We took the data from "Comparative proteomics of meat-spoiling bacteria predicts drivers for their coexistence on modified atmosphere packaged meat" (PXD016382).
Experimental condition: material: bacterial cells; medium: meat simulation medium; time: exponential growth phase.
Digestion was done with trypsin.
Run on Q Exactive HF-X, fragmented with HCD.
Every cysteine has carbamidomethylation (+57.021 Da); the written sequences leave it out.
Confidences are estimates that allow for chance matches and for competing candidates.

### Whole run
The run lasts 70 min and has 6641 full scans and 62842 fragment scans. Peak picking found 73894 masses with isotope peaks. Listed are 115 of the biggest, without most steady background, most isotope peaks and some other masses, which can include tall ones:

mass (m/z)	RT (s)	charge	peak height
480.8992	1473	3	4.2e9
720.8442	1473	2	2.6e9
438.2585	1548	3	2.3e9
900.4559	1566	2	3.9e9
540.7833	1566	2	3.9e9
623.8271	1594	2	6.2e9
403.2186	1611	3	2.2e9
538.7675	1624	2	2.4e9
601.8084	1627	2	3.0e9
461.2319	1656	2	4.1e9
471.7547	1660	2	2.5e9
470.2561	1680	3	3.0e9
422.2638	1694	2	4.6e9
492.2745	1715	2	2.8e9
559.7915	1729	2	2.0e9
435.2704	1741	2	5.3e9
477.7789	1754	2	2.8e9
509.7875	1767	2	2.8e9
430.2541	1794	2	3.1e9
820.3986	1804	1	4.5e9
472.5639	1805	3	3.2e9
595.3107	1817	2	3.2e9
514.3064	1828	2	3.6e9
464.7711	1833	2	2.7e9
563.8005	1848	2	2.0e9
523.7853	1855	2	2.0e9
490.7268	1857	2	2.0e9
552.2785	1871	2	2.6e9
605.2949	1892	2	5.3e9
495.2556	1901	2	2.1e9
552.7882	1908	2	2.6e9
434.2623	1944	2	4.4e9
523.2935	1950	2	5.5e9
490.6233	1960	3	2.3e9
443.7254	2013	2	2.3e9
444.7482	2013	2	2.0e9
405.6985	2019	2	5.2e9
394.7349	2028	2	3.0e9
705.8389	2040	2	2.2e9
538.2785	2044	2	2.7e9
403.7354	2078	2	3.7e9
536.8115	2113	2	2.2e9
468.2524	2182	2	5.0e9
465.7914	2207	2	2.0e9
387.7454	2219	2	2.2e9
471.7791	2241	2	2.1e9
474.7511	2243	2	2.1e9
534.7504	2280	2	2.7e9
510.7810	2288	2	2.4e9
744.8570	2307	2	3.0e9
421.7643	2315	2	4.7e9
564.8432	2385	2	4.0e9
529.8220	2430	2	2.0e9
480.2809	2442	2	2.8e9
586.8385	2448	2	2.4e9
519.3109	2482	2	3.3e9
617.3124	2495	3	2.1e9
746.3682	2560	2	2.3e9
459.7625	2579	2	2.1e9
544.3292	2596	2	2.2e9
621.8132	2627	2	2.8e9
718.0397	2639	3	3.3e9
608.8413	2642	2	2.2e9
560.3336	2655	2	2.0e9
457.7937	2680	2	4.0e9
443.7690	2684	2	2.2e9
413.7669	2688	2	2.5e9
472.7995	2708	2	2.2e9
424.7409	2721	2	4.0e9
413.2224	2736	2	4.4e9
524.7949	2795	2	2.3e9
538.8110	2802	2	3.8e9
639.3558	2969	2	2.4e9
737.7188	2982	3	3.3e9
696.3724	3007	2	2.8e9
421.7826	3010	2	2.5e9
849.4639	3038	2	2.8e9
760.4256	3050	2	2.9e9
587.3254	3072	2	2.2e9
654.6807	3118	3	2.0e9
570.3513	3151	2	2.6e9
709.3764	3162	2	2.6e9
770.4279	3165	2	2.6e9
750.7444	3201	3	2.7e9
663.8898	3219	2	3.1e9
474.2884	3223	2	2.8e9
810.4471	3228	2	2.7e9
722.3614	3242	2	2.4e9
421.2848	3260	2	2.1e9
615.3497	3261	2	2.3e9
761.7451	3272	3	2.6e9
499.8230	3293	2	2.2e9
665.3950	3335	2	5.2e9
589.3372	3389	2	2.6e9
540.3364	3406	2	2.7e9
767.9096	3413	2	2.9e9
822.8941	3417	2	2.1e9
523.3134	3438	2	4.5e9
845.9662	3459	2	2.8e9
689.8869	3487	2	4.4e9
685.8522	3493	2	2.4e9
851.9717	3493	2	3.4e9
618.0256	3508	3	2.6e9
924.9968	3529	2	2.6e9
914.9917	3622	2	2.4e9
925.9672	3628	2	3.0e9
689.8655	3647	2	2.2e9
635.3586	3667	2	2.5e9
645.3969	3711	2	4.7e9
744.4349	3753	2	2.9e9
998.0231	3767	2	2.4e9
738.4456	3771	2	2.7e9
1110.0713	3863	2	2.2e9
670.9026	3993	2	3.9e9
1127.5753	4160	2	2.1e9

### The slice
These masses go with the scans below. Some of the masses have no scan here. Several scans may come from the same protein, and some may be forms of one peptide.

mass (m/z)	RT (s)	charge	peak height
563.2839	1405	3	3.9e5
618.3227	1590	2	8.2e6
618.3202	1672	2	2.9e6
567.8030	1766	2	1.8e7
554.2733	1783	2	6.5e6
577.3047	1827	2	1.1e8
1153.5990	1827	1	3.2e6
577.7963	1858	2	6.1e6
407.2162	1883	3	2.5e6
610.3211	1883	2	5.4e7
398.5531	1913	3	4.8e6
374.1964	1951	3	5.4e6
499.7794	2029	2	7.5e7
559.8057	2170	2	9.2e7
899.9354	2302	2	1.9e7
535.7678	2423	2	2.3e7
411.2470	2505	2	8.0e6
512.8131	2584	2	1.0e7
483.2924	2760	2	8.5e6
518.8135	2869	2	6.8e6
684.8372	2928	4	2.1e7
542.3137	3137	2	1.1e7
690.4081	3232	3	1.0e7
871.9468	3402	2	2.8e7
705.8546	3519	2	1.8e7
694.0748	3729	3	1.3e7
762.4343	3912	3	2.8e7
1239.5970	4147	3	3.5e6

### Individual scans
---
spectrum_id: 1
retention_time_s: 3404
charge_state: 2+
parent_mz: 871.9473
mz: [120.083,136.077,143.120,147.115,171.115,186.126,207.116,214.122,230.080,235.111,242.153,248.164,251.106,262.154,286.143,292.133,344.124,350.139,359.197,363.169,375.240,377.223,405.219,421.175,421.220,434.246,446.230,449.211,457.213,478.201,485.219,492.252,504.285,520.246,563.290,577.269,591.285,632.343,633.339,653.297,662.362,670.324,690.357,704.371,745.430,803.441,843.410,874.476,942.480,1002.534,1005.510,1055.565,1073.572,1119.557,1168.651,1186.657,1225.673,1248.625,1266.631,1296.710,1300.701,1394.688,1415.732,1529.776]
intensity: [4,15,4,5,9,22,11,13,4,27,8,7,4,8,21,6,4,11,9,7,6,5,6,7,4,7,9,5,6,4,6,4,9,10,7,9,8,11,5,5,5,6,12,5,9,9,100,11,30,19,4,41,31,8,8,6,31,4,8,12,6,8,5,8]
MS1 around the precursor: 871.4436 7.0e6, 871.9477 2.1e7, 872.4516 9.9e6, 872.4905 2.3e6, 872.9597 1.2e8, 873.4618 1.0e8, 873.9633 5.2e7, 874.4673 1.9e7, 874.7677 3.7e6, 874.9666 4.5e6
Peaks accounted for: {"262.15": "y2", "375.24": "y3", "504.29": "y4", "632.34": "y5", "745.43": "y6", "874.48": "y7", "1002.53": "y8", "1073.57": "y9", "1186.66": "y10", "1300.70": "y11", "1415.73": "y12", "1529.78": "y13", "214.12": "b2", "670.32": "b6", "1055.57": "y9-H2O", "1168.65": "y10-H2O", "653.30": "b6-NH3", "186.13": "a2", "344.12": "int NDN", "457.21": "int NDNL"}
Best match: NVNDNLAQEIQELSR
Match probability: 99%
From: Cell division protein FtsL (ftsL, A0AAW9JUA3)
Probably mixed in: YAIGAFNTNNLEWTK, 2+, precursor 871.45. Ions: y1 147.12, b2 235.11, y2 248.16, b4 405.22, y3 434.25, y4 563.29, y8 1005.51, y9 1119.56, y10 1266.63, y12 1394.69

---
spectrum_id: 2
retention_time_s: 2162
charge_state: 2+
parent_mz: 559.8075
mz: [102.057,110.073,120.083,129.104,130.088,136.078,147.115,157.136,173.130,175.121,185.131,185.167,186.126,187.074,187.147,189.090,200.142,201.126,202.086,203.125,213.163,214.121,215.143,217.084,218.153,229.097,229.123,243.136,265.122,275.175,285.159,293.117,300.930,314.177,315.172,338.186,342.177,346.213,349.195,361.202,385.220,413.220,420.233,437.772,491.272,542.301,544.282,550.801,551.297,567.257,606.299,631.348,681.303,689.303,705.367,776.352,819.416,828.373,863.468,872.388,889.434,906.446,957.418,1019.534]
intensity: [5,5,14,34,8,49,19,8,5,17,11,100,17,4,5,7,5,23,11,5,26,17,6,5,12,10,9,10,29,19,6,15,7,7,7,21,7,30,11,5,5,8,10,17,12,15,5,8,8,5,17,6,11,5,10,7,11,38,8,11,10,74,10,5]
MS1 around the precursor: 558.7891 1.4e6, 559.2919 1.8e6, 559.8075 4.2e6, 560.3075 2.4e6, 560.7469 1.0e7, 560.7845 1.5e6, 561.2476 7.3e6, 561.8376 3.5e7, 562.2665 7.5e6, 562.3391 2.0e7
Peaks accounted for: {"147.12": "y1", "218.15": "y2", "349.20": "y3", "420.23": "y4", "491.27": "y5", "606.30": "y6", "705.37": "y7", "819.42": "y8", "906.45": "y9", "1019.53": "y10", "213.16": "b2", "129.10": "y1-H2O", "130.09": "y1-NH3", "200.14": "y2-H2O", "201.13": "y2-NH3", "185.17": "a2", "550.80": "parent-H2O++", "315.17": "int ISN"}
Best match: VISNVDAAMAK
Match probability: 99%
From: Ethanolamine utilization microcompartment protein EutL (eutL, A0AAW9JWE1)
Probably mixed in: YEFNNDYR, 2+, precursor 560.75. Ions: y1 175.12, b2 293.12, y2 338.19, y4 567.26, y5 681.30, y6 828.37, y7 957.42

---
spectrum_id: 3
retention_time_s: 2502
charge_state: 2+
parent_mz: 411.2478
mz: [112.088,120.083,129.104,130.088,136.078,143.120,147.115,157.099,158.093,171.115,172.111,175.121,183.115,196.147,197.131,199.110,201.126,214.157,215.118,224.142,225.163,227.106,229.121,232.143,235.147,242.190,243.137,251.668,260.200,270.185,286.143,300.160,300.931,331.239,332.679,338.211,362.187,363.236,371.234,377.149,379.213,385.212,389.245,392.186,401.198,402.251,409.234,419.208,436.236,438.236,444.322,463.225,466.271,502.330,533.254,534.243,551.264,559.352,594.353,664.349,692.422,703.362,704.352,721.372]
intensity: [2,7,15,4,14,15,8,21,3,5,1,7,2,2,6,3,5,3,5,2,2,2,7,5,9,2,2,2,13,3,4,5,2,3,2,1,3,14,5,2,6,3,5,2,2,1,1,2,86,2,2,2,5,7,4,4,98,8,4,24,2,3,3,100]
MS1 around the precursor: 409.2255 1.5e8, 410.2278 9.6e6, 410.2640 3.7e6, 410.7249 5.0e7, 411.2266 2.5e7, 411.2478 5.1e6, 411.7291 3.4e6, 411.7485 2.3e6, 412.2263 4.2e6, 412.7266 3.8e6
Peaks accounted for: {"147.12": "y1", "260.20": "y2", "331.24": "y3", "444.32": "y4", "559.35": "y5", "129.10": "y1-H2O", "130.09": "y1-NH3", "242.19": "y2-H2O", "235.15": "a2", "136.08": "immonium Y"}
Best match: VYDIALK
Match probability: 90%
From: Cell division protein FtsL (ftsL, A0AAW9JUA3)

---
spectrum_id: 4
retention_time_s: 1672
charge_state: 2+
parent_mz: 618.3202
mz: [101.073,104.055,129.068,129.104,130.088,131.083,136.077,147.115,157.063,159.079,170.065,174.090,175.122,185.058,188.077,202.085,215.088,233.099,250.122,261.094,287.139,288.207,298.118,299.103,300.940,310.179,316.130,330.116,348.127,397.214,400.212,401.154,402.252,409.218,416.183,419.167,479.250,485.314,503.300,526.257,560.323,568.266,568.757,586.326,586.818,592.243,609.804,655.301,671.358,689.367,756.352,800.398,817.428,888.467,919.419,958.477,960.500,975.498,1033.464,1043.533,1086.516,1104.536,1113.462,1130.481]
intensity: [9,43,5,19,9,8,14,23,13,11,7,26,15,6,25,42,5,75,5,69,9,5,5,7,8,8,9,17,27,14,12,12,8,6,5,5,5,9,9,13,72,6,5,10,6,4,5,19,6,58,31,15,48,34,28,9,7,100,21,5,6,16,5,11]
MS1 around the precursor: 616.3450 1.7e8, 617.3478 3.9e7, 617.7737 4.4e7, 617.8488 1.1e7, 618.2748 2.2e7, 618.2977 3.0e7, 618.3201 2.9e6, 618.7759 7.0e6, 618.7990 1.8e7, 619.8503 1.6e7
Peaks accounted for: {"147.12": "y1", "485.31": "y4", "130.09": "y1-NH3", "958.48": "y8-H2O", "609.80": "parent-NH3++", "104.06": "immonium M"}
Best match: KMSEM[Oxidation]QPQLK
Match probability: 55%
Lower-ranked matches: other (prob. 45%)
From: Membrane protein insertase YidC (yidC, A0AAW9JVY3), if the peptide is right

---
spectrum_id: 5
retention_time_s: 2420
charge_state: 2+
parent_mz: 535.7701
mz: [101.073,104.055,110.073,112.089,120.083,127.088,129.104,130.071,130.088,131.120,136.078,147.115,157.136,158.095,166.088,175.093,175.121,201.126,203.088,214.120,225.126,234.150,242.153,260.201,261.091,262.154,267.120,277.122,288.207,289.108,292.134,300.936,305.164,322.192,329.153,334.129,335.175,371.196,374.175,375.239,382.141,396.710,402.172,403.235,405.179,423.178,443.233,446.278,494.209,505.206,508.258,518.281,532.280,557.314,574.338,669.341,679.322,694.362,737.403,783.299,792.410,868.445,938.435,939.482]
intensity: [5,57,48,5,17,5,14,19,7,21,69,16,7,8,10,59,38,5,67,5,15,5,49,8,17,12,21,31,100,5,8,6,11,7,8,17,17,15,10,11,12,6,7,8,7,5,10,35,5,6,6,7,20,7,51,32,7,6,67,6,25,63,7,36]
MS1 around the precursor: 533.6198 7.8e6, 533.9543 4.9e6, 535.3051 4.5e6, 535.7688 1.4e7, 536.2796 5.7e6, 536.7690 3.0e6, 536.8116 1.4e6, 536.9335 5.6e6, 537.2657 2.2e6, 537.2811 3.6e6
Peaks accounted for: {"175.12": "y1", "262.15": "y2", "375.24": "y3", "446.28": "y4", "574.34": "y5", "737.40": "y6", "868.45": "y7", "939.48": "y8", "203.09": "b2", "334.13": "b3", "158.10": "y1-NH3", "557.31": "y5-NH3", "175.09": "a2", "201.13": "int IS", "292.13": "int YQ", "423.18": "int MYQ", "494.21": "int AMYQ", "101.07": "immonium Q", "104.06": "immonium M", "112.09": "immonium R-NH3", "136.08": "immonium Y"}
Best match: MAMYQAISR
Match probability: 99%
From: Membrane protein insertase YidC (yidC, A0AAW9JVY3)

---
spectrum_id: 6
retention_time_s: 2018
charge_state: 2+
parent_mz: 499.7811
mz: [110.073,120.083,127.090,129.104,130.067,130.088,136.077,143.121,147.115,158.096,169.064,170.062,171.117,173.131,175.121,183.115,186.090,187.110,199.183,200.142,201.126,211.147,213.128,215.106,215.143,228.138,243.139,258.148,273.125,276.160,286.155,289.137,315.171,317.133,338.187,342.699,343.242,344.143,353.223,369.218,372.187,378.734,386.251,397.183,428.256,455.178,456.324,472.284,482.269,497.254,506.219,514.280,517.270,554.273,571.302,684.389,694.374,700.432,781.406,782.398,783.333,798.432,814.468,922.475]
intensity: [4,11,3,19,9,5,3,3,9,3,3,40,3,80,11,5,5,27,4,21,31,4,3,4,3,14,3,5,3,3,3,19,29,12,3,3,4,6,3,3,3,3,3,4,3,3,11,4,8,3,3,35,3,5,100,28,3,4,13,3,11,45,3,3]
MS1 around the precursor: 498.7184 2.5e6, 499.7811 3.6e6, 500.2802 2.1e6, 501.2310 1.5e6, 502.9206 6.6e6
Peaks accounted for: {"175.12": "y1", "514.28": "y4", "571.30": "y5", "286.16": "y5++", "684.39": "y6", "342.70": "y6++", "798.43": "y7", "201.13": "b2", "315.17": "b3", "428.26": "b4", "158.10": "y1-NH3", "497.25": "y4-NH3", "554.27": "y5-NH3", "781.41": "y7-NH3", "183.12": "b2-H2O", "173.13": "a2", "143.12": "int LG-CO", "171.12": "int LG", "200.14": "int LN-CO", "228.14": "int LN"}
Best match: SLNLGPNQR
Match probability: 99%
From: Ethanolamine utilization microcompartment protein EutL (eutL, A0AAW9JWE1)

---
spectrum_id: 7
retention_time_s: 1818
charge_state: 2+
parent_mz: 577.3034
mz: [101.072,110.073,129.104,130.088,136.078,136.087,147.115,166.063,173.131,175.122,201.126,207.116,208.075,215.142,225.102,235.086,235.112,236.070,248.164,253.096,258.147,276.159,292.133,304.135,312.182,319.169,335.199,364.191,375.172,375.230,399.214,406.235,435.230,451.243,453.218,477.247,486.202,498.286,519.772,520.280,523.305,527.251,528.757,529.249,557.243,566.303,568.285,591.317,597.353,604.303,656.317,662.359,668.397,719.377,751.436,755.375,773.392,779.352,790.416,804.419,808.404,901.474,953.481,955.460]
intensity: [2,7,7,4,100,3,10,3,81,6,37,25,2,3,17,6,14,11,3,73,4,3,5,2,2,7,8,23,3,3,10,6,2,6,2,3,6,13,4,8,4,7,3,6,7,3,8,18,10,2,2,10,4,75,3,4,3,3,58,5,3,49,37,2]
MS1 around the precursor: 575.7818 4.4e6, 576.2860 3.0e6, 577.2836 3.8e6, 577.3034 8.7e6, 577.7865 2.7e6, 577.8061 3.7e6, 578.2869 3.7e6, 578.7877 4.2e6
Peaks accounted for: {"147.12": "y1", "248.16": "y2", "335.20": "y3", "406.24": "y4", "520.28": "y5", "591.32": "y6", "662.36": "y7", "719.38": "y8", "790.42": "y9", "953.48": "y10", "477.25": "y10++", "201.13": "b2", "364.19": "b3", "435.23": "b4", "129.10": "y1-H2O", "130.09": "y1-NH3", "773.39": "y9-NH3", "173.13": "a2", "207.12": "int YA-CO", "235.11": "int YA", "292.13": "int YAG", "136.08": "immonium Y"}
Best match: SLYAGAANASTK
Match probability: 99%
From: Ethanolamine utilization microcompartment protein EutL (eutL, A0AAW9JWE1)
Probably mixed in: DHPSINDVEK, 2+, precursor 577.28. Ions: b2 253.10, y2 276.16, y3 375.23, y5 604.30, y7 804.42, y8 901.47

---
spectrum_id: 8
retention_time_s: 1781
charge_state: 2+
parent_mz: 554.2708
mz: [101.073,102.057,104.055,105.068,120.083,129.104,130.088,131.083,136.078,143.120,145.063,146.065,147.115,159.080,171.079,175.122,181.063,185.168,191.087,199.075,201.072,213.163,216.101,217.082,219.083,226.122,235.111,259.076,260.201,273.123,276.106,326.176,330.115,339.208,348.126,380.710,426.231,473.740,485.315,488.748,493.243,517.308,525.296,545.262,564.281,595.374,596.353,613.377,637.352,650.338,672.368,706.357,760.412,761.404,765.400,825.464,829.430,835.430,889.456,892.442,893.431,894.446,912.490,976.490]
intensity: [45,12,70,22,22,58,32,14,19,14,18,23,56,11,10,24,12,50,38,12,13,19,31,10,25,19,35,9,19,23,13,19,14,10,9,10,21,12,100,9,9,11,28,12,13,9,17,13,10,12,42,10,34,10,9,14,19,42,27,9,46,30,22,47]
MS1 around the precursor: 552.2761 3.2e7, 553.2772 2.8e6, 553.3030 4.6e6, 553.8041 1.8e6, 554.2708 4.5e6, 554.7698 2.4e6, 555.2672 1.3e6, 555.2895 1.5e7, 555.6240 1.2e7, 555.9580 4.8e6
Peaks accounted for: {"147.12": "y1", "260.20": "y2", "485.32": "y4", "613.38": "y5", "760.41": "y6", "380.71": "y6++", "889.46": "y7", "976.49": "y8", "488.75": "y8++", "219.08": "b2", "348.13": "b3", "129.10": "y1-H2O", "130.09": "y1-NH3", "596.35": "y5-NH3", "825.46": "y7-CH4SO", "912.49": "y8-CH4SO", "201.07": "b2-H2O", "330.12": "b3-H2O", "191.09": "a2", "545.26": "parent-H2O++", "339.21": "int PQL", "101.07": "immonium Q", "102.06": "immonium E", "104.06": "immonium M"}
Best match: MSEM[Oxidation]QPQLK
Match probability: 99%
From: Membrane protein insertase YidC (yidC, A0AAW9JVY3)

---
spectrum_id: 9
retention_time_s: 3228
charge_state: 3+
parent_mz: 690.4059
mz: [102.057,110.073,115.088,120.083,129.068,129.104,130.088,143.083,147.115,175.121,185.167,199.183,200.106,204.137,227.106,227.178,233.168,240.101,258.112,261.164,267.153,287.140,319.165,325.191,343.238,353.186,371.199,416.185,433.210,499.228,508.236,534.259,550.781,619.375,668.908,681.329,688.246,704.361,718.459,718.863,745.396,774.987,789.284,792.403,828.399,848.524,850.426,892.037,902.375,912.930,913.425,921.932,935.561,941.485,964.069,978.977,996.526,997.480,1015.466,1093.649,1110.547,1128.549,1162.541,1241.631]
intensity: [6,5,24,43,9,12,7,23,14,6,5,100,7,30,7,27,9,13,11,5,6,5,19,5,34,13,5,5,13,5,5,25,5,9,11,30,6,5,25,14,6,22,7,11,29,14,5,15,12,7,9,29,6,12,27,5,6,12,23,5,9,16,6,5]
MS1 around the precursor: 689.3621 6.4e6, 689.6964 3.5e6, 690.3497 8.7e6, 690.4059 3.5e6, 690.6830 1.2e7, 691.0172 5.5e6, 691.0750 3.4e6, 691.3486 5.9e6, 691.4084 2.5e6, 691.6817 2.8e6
Peaks accounted for: {"147.12": "y1", "343.24": "y3", "619.38": "y12++", "668.91": "y13++", "774.99": "y15++", "848.52": "y16++", "892.04": "y17++", "935.56": "y18++", "964.07": "y19++", "143.08": "b2", "200.11": "b3", "287.14": "b4", "129.10": "y1-H2O", "130.09": "y1-NH3", "115.09": "a2", "258.11": "int AAD", "371.20": "int LAAD", "120.08": "immonium F"}
Best match: AAGSSFIVVGRPITLAADPVK
Match probability: 90%
From: Orotidine 5'-phosphate decarboxylase (pyrF, A0AAW9JWQ0)

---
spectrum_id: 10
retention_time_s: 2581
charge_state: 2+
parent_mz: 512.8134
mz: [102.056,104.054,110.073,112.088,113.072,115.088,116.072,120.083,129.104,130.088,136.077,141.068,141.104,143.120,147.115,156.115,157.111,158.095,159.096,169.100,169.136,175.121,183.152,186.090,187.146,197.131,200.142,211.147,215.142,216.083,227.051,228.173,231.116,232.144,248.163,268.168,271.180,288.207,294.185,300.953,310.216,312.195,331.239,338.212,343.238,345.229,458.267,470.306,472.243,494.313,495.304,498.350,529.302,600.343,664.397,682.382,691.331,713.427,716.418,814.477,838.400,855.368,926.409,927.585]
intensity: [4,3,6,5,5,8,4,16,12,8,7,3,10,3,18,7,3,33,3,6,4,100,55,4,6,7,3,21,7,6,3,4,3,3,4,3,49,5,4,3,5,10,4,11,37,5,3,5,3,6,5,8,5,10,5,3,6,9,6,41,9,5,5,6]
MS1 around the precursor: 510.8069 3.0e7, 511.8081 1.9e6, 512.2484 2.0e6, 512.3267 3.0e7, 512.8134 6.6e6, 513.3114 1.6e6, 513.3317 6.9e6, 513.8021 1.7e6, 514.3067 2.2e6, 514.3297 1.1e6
Peaks accounted for: {"147.12": "y1", "343.24": "y3", "458.27": "y4", "529.30": "y5", "600.34": "y6", "713.43": "y7", "814.48": "y8", "211.15": "b2", "312.20": "b3", "682.38": "b7", "129.10": "y1-H2O", "130.09": "y1-NH3", "228.17": "y2-H2O", "294.19": "b3-H2O", "183.15": "a2"}
Best match: PITLAADPVK
Match probability: 99%
From: Orotidine 5'-phosphate decarboxylase (pyrF, A0AAW9JWQ0)

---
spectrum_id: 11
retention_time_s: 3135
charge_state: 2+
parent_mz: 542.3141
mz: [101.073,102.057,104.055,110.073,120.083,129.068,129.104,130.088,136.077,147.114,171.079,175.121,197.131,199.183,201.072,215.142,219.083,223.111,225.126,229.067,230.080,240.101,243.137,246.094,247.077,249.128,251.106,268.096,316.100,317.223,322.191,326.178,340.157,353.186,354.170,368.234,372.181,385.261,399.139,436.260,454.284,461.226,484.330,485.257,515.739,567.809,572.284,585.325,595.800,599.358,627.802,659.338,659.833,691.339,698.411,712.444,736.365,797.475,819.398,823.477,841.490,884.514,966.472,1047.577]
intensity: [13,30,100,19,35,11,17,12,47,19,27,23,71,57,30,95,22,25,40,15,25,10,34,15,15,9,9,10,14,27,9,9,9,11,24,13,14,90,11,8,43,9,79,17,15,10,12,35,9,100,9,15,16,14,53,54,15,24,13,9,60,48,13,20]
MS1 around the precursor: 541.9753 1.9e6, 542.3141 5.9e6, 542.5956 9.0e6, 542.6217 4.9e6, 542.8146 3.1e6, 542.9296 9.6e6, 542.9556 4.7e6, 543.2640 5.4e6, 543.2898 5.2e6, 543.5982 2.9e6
Peaks accounted for: {"175.12": "y1", "385.26": "y3", "484.33": "y4", "599.36": "y5", "712.44": "y6", "841.49": "y7", "243.14": "b2", "372.18": "b3", "368.23": "y3-NH3", "823.48": "y7-H2O", "225.13": "b2-H2O", "354.17": "b3-H2O", "102.06": "a1", "215.14": "a2"}
Best match: ELEIDVPLR
Match probability: 99%
From: Cell division protein FtsL (ftsL, A0AAW9JUA3)

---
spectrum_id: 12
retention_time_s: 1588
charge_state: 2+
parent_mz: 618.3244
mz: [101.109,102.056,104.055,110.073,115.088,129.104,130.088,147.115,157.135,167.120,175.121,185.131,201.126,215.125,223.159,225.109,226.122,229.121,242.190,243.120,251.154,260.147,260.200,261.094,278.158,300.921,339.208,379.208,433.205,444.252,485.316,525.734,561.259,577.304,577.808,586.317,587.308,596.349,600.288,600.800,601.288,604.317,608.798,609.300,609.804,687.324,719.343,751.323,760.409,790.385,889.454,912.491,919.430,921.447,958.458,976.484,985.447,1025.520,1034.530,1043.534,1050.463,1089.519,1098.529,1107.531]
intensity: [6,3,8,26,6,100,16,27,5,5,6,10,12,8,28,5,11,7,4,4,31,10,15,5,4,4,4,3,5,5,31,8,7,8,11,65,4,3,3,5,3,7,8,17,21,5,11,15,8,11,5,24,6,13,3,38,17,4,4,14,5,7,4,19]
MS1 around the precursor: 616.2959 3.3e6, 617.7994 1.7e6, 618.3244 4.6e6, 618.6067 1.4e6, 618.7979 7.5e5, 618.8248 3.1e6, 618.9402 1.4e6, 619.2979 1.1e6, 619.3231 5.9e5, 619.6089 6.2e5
Relative to scan 8, the neutral mass is about 128.11 Da heavier. The peaks in common include that scan's y1, y2, y4, y6, y7 and y8.
Peaks accounted for: {"147.12": "y1", "260.20": "y2", "485.32": "y4", "760.41": "y6", "889.45": "y7", "976.48": "y8", "1107.53": "y9", "260.15": "b2", "751.32": "b6", "1089.52": "b9", "129.10": "y1-H2O", "130.09": "y1-NH3", "242.19": "y2-H2O", "596.35": "y5-NH3", "912.49": "y8-CH4SO", "1043.53": "y9-CH4SO", "243.12": "b2-NH3", "687.32": "b6-CH4SO", "1025.52": "b9-CH4SO", "101.11": "a1", "586.32": "parent-CH4SO++", "609.80": "parent-NH3++", "339.21": "int PQL", "102.06": "immonium E", "104.06": "immonium M"}
Best match: KMSEM[Oxidation]QPQLK
Match probability: 90%
From: Membrane protein insertase YidC (yidC, A0AAW9JVY3)

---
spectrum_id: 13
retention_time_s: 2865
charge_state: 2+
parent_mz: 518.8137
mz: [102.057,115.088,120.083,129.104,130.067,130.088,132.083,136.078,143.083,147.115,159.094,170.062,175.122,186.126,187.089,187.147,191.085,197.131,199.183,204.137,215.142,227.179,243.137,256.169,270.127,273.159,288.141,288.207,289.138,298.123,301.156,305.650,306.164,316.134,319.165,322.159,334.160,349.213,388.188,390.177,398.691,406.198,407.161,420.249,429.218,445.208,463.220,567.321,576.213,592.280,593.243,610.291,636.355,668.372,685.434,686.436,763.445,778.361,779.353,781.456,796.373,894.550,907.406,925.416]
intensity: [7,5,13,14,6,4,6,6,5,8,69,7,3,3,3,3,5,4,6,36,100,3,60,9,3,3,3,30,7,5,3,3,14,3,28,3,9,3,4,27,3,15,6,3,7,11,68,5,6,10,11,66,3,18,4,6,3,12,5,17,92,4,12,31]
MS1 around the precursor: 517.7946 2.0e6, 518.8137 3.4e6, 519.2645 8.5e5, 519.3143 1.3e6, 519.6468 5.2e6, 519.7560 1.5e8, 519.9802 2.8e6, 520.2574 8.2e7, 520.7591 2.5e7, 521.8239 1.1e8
Peaks accounted for: {"147.12": "y1", "349.21": "y3", "420.25": "y4", "567.32": "y5", "668.37": "y6", "781.46": "y7", "894.55": "y8", "143.08": "b2", "256.17": "b3", "129.10": "y1-H2O", "130.09": "y1-NH3", "763.45": "y7-H2O", "115.09": "a2", "120.08": "immonium F"}
Best match: AAILTFATTK
Match probability: 90%
From: Membrane protein insertase YidC (yidC, A0AAW9JVY3)

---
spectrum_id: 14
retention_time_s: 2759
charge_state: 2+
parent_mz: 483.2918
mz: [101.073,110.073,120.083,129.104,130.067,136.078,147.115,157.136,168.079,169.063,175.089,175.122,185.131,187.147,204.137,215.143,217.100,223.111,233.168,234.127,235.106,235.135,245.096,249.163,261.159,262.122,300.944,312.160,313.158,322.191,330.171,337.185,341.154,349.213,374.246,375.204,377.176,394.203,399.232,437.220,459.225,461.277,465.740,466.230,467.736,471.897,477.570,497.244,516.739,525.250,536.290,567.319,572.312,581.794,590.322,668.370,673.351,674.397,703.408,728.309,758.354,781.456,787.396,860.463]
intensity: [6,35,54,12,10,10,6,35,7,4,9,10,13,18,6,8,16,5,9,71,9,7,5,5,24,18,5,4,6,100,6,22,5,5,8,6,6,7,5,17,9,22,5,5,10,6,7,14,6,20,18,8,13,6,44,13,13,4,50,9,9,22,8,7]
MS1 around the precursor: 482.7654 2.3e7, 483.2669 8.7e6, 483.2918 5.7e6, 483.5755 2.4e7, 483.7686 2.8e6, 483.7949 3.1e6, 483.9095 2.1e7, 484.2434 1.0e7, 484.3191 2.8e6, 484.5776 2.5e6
Against scan 13, this peptide measures about 71.04 Da lighter. The peaks in common include scan 13's y1, y3, y5, y6 and y7. Moved by the same mass: that scan's b3 to 185.13 (b2 here).
Peaks accounted for: {"147.12": "y1", "349.21": "y3", "567.32": "y5", "668.37": "y6", "781.46": "y7", "185.13": "b2", "129.10": "y1-H2O", "157.14": "a2", "120.08": "immonium F"}
Best match: AILTFATTK
Match probability: 80%
Lower-ranked matches: other (prob. 20%)
From: Membrane protein insertase YidC (yidC, A0AAW9JVY3), if the peptide is right

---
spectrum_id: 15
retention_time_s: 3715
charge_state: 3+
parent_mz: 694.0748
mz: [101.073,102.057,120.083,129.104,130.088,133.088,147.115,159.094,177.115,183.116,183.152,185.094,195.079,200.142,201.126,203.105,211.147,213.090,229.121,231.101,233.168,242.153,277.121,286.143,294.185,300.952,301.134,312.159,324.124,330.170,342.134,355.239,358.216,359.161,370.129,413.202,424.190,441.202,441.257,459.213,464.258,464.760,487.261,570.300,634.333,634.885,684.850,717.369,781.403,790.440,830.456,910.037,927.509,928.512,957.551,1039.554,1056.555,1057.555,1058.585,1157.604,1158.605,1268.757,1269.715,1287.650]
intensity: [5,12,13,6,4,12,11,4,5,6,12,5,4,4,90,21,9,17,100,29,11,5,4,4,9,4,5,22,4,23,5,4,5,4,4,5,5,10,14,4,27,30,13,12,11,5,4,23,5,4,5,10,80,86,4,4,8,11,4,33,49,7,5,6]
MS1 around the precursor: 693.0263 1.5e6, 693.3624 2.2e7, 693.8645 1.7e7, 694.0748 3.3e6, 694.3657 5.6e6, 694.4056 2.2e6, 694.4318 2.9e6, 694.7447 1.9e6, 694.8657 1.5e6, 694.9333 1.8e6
Peaks accounted for: {"147.12": "y1", "1268.76": "y11", "634.89": "y11++", "231.10": "b2", "359.16": "b3", "129.10": "y1-H2O", "130.09": "y1-NH3", "200.14": "y2-H2O", "201.13": "y2-NH3", "927.51": "y8-H2O", "464.26": "y8-H2O++", "213.09": "b2-H2O", "342.13": "b3-NH3", "203.11": "a2", "355.24": "int QLI", "101.07": "immonium Q", "102.06": "immonium E", "464.76": "y8-H2O++ isotope", "928.51": "y8-H2O isotope"}
Best match: TEQLIQVPLLQSVIHYAK
Match probability: 90%
From: Orotidine 5'-phosphate decarboxylase (pyrF, A0AAW9JWQ0)
Probably mixed in: VETEPIFEFFK, 2+, precursor 693.36. Ions: b2 229.12, y2 294.19, b3 330.17, y3 441.26, b4 459.21, y4 570.30, y5 717.37, y6 830.46, y8 1056.56, y9 1157.60

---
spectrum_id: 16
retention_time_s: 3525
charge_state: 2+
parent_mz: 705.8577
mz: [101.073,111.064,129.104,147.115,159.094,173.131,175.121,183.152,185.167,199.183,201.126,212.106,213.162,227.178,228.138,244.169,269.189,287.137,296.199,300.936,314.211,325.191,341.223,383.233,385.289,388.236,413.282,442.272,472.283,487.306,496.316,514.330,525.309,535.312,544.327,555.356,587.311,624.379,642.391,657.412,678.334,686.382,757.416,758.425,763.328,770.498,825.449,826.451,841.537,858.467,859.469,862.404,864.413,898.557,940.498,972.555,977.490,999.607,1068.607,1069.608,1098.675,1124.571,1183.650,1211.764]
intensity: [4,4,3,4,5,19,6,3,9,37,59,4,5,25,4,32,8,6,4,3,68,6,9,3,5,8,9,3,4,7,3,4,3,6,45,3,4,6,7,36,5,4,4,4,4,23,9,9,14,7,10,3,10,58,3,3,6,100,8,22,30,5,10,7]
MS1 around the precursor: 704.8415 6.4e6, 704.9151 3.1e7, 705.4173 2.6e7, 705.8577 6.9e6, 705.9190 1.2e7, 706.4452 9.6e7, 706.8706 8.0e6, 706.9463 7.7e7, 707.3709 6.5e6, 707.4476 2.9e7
Peaks accounted for: {"175.12": "y1", "678.33": "y6", "977.49": "y8", "1124.57": "y9", "287.14": "b3", "864.41": "b7", "101.07": "immonium Q", "159.09": "immonium W"}
Best match: TGQFLWMDLGSR
Match probability: 90%
From: Membrane protein insertase YidC (yidC, A0AAW9JVY3)
Probably mixed in: LINPLTAVDLDPK, 2+, precursor 704.91. Ions: y1 147.12, b2 227.18, y2 244.17, b3 341.22, y4 472.28, y5 587.31, y6 686.38, y7 757.42, y8 858.47, y10 1068.61

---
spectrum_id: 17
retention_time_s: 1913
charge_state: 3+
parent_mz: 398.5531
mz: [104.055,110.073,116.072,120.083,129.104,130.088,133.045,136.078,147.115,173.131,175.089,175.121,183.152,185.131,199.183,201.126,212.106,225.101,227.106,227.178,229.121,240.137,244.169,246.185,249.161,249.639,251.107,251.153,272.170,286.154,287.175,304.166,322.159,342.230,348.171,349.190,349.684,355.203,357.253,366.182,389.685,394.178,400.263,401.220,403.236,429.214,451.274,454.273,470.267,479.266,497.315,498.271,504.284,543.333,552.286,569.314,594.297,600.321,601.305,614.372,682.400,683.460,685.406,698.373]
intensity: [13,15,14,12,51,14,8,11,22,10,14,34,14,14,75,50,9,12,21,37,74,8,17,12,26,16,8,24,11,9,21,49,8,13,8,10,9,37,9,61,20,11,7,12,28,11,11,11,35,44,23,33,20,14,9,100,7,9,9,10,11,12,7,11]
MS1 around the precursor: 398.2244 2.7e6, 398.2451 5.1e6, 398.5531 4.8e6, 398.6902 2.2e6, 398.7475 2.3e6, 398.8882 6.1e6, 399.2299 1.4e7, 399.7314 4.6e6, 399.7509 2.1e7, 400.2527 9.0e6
Peaks accounted for: {"175.12": "y1", "304.17": "y2", "403.24": "y3", "504.28": "y4", "251.15": "b2", "366.18": "b3", "479.27": "b4", "240.14": "b4++", "286.15": "y2-H2O", "600.32": "y5-H2O", "601.31": "y5-NH3", "349.19": "y6-H2O++", "349.68": "y6-NH3++", "348.17": "b3-H2O", "451.27": "a4", "110.07": "immonium H"}
Best match: LHDIPNTVER
Match probability: 99%
From: Orotidine 5'-phosphate decarboxylase (pyrF, A0AAW9JWQ0)

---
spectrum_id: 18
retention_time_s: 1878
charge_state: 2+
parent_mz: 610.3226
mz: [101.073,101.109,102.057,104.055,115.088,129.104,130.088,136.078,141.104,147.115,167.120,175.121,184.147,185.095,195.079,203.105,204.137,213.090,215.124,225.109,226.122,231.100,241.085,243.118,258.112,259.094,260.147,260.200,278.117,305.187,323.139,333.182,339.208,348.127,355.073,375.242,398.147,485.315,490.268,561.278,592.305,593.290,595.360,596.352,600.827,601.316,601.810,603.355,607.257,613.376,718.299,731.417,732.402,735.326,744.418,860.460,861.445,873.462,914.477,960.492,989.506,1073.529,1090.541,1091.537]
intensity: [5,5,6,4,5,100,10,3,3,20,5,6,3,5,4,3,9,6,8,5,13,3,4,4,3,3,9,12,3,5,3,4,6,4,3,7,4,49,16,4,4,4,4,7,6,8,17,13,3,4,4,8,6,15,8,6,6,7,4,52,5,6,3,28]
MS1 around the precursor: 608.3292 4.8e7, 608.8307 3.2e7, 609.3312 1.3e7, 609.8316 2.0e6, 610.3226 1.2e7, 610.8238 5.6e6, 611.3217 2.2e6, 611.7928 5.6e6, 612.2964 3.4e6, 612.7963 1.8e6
Compared with scan 12, the neutral mass is about 16.00 Da lighter. Recurring here: scan 12's b2, y1, y2 and y4. Moved by the same mass: scan 12's b6 to 735.33, b9 to 1073.53, y6 to 744.42, y7 to 873.46, y8 to 960.49.
Peaks accounted for: {"147.12": "y1", "260.20": "y2", "485.32": "y4", "613.38": "y5", "744.42": "y6", "873.46": "y7", "960.49": "y8", "1091.54": "y9", "260.15": "b2", "735.33": "b6", "1073.53": "b9", "129.10": "y1-H2O", "130.09": "y1-NH3", "596.35": "y5-NH3", "243.12": "b2-NH3", "718.30": "b6-NH3", "101.11": "a1", "601.32": "parent-H2O++", "601.81": "parent-NH3++", "226.12": "int QP", "339.21": "int PQL", "348.13": "int MSE", "101.07": "immonium Q", "102.06": "immonium E", "104.06": "immonium M"}
Best match: KMSEMQPQLK
Match probability: 99%
From: Membrane protein insertase YidC (yidC, A0AAW9JVY3)

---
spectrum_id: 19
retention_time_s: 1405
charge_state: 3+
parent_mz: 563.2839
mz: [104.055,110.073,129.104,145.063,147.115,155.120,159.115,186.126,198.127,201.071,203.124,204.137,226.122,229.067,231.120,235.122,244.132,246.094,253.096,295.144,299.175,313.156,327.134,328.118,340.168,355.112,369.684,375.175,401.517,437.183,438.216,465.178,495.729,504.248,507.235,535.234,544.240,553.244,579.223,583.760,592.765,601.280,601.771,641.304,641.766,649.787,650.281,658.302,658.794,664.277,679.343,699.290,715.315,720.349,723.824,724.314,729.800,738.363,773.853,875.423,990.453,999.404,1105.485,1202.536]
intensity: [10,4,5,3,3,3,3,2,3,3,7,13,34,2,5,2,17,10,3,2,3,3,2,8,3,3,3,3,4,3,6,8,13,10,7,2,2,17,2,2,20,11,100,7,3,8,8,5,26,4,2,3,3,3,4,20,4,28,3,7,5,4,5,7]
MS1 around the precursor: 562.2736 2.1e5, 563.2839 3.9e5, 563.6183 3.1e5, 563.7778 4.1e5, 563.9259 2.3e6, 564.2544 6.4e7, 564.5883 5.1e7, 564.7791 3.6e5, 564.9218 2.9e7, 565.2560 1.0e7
Peaks accounted for: nothing assigned
Best match: unidentified

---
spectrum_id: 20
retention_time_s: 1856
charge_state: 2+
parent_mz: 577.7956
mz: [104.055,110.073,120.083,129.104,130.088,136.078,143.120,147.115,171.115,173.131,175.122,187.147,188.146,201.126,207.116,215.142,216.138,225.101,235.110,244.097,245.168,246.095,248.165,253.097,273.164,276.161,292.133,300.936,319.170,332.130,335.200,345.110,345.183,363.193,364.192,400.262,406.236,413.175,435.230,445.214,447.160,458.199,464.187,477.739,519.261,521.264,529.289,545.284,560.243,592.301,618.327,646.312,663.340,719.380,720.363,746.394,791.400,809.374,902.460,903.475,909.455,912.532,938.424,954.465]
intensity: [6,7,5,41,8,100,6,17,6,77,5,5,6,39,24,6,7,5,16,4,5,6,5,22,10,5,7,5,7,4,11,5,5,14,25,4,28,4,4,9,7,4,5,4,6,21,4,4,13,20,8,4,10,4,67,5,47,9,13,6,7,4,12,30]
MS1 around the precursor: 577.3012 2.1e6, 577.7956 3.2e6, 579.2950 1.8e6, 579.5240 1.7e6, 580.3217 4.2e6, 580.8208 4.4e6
Relative to scan 7, the neutral mass is about 0.98 Da heavier. Recurring here: that scan's b2, b3, b4, y1, y2, y3 and y4. Shifted by that mass: scan 7's y5 to 521.26, y6 to 592.30, y7 to 663.34, y8 to 720.36, y9 to 791.40.
Peaks accounted for: {"147.12": "y1", "248.17": "y2", "335.20": "y3", "406.24": "y4", "521.26": "y5", "592.30": "y6", "663.34": "y7", "720.36": "y8", "791.40": "y9", "954.47": "y10", "477.74": "y10++", "201.13": "b2", "364.19": "b3", "435.23": "b4", "129.10": "y1-H2O", "130.09": "y1-NH3", "646.31": "y7-NH3", "545.28": "b6-H2O", "173.13": "a2", "207.12": "int YA-CO", "235.11": "int YA", "292.13": "int YAG", "136.08": "immonium Y"}
Best match: SLYAGAAN[Deamidated]ASTK
Match probability: 99%
From: Ethanolamine utilization microcompartment protein EutL (eutL, A0AAW9JWE1)

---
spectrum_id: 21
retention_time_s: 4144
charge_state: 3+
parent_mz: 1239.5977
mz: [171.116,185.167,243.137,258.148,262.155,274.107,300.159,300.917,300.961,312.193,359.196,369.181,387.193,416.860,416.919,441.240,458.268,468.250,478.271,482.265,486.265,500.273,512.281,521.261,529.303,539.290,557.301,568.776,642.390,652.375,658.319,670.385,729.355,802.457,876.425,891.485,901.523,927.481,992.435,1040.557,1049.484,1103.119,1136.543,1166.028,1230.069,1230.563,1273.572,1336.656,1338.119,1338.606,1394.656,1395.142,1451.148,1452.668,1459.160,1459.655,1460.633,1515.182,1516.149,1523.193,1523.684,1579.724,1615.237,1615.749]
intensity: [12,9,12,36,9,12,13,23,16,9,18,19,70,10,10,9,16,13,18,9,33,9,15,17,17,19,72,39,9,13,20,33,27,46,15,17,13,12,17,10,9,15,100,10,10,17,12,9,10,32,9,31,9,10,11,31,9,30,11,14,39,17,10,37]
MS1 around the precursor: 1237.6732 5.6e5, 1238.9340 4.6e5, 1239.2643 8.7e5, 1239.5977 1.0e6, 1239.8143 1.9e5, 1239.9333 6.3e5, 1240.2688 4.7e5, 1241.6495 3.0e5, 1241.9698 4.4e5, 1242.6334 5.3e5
Peaks accounted for: {"262.16": "y2", "521.26": "y4", "658.32": "y5", "729.36": "y6", "876.43": "y7", "1136.54": "y9", "568.78": "y9++", "1336.66": "y11", "992.44": "y17++", "1166.03": "y20++", "1230.07": "y22++", "1273.57": "y23++", "1338.12": "y24++", "1394.66": "y25++", "1459.16": "y26++", "1523.19": "y27++", "1579.72": "y28++", "1615.24": "y29++", "258.15": "b3", "387.19": "b4", "486.27": "b5", "557.30": "b6", "670.39": "b7", "927.48": "b9", "1040.56": "b10", "369.18": "b4-H2O", "468.25": "b5-H2O", "539.29": "b6-H2O", "652.38": "b7-H2O", "359.20": "a4", "458.27": "a5", "529.30": "a6", "642.39": "a7", "171.12": "int GL", "243.14": "int LE", "274.11": "int ESG", "300.16": "int GLE", "1230.56": "y22++ isotope", "1459.66": "y26++ isotope", "1523.68": "y27++ isotope", "1615.75": "y29++ isotope"}
Best match: SGLEVAIQEIESGASFISSNEDDSIPYFAHCVSR at M+2
Match probability: 98%
From: Ethanolamine utilization microcompartment protein EutL (eutL, A0AAW9JWE1)

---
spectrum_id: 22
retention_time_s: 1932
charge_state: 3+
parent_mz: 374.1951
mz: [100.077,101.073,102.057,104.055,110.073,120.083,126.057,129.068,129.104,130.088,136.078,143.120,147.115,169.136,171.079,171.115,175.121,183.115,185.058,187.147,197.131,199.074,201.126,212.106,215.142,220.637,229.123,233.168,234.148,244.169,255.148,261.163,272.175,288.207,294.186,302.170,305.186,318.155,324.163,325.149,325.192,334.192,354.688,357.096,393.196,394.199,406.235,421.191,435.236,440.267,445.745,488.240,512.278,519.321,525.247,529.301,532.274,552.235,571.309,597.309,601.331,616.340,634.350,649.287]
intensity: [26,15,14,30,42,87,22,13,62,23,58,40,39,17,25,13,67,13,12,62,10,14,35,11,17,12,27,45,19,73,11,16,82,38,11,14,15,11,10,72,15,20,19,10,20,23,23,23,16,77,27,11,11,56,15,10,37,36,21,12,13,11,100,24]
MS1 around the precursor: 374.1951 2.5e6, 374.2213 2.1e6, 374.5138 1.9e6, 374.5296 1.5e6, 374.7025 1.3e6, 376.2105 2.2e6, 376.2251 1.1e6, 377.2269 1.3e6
Peaks accounted for: {"175.12": "y1", "272.18": "y2", "440.27": "y4", "220.64": "y4++", "571.31": "y5", "354.69": "y6++", "302.17": "y8+++", "255.15": "y2-NH3", "199.07": "b2-H2O", "102.06": "a1", "334.19": "int PVH", "104.06": "immonium M", "110.07": "immonium H"}
Best match: ESPVHMPAPR
Match probability: 99%
From: Cell division protein FtsL (ftsL, A0AAW9JUA3)

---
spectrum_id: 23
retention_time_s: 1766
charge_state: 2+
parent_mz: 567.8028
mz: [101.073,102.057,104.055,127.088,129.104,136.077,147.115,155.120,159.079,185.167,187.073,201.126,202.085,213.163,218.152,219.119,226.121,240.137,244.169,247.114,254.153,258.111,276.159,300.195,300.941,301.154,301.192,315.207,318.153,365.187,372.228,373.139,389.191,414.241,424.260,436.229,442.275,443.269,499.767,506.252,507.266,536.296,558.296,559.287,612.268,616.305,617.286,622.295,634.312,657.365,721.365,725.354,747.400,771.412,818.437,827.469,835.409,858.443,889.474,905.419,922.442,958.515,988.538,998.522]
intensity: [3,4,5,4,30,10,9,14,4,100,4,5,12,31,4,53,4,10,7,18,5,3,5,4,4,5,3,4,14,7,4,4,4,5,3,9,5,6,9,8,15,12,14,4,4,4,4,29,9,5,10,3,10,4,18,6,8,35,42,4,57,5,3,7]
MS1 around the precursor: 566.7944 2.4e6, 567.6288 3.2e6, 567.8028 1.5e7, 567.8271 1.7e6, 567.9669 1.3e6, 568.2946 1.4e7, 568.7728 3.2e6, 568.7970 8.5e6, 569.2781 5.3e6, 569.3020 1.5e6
Compared with scan 2, this peptide measures about 15.99 Da heavier. The peaks in common include scan 2's b2, y1 and y2. Moved by the same mass: scan 2's y3 to 365.19, y4 to 436.23, y5 to 507.27, y6 to 622.30, y7 to 721.37.
Peaks accounted for: {"147.12": "y1", "218.15": "y2", "365.19": "y3", "436.23": "y4", "507.27": "y5", "622.30": "y6", "721.37": "y7", "835.41": "y8", "922.44": "y9", "213.16": "b2", "300.20": "b3", "414.24": "b4", "129.10": "y1-H2O", "201.13": "y2-NH3", "301.19": "y3-CH4SO", "372.23": "y4-CH4SO", "443.27": "y5-CH4SO", "558.30": "y6-CH4SO", "657.37": "y7-CH4SO", "771.41": "y8-CH4SO", "858.44": "y9-CH4SO", "905.42": "y9-NH3", "185.17": "a2", "559.29": "parent-NH3++", "159.08": "int DA-CO", "187.07": "int DA", "202.09": "int SN", "258.11": "int DAA", "301.15": "int SNV", "104.06": "immonium M"}
Best match: VISNVDAAM[Oxidation]AK
Match probability: 99%
From: Ethanolamine utilization microcompartment protein EutL (eutL, A0AAW9JWE1)
Probably mixed in: M[Oxidation]VAAIQTEEK, 2+, precursor 568.29. Ions: b2 247.11, y2 276.16, b3 318.15, b4 389.19, y4 506.25, y5 634.31, y6 747.40, y7 818.44, y8 889.47, y9 988.54

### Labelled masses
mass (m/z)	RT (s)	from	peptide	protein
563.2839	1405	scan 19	no label	-
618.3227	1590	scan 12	KMSEM[Oxidation]QPQLK	yidC
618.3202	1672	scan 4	KMSEM[Oxidation]QPQLK (uncertain)	yidC, if the peptide is right
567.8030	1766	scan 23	VISNVDAAM[Oxidation]AK	eutL
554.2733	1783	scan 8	MSEM[Oxidation]QPQLK	yidC
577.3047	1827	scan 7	SLYAGAANASTK	eutL
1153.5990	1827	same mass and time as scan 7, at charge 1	SLYAGAANASTK	eutL
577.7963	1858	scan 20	SLYAGAAN[Deamidated]ASTK	eutL
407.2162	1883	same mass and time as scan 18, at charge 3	KMSEMQPQLK	yidC
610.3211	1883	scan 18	KMSEMQPQLK	yidC
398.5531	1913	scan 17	LHDIPNTVER	pyrF
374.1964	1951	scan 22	ESPVHMPAPR	ftsL
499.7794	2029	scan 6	SLNLGPNQR	eutL
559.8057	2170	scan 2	VISNVDAAMAK	eutL
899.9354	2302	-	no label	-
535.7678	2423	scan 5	MAMYQAISR	yidC
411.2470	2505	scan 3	VYDIALK	ftsL
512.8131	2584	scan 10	PITLAADPVK	pyrF
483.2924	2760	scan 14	AILTFATTK (uncertain)	yidC, if the peptide is right
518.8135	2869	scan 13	AAILTFATTK	yidC
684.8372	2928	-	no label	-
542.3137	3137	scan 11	ELEIDVPLR	ftsL
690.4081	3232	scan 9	AAGSSFIVVGRPITLAADPVK	pyrF
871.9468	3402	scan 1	NVNDNLAQEIQELSR	ftsL
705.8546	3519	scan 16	TGQFLWMDLGSR	yidC
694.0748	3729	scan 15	TEQLIQVPLLQSVIHYAK	pyrF
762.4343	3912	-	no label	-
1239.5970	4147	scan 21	SGLEVAIQEIESGASFISSNEDDSIPYFAHCVSR at M+2	eutL

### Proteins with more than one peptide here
- Scans 1, 3, 11 and 22: 4 peptides of Cell division protein FtsL (ftsL, A0AAW9JUA3). These scans cover residues 10-18, 25-34, 86-100 and 104-110 of its 125 residues.
- Scans 2, 6, 7, 20, 21 and 23: 4 peptides of Ethanolamine utilization microcompartment protein EutL (eutL, A0AAW9JWE1). These scans cover residues 15-34, 67-78 and 97-130 of its 217 residues.
- Scans 5, 8, 12, 13, 16 and 18: 5 peptides of Membrane protein insertase YidC (yidC, A0AAW9JVY3). These scans cover residues 87-96, 143-151, 157-168 and 178-187 of its 278 residues. Scans 4 and 14 may belong here too.
- Scans 9, 10, 15 and 17: 4 peptides of Orotidine 5'-phosphate decarboxylase (pyrF, A0AAW9JWQ0). These scans cover residues 62-71, 131-148 and 204-224 of its 238 residues.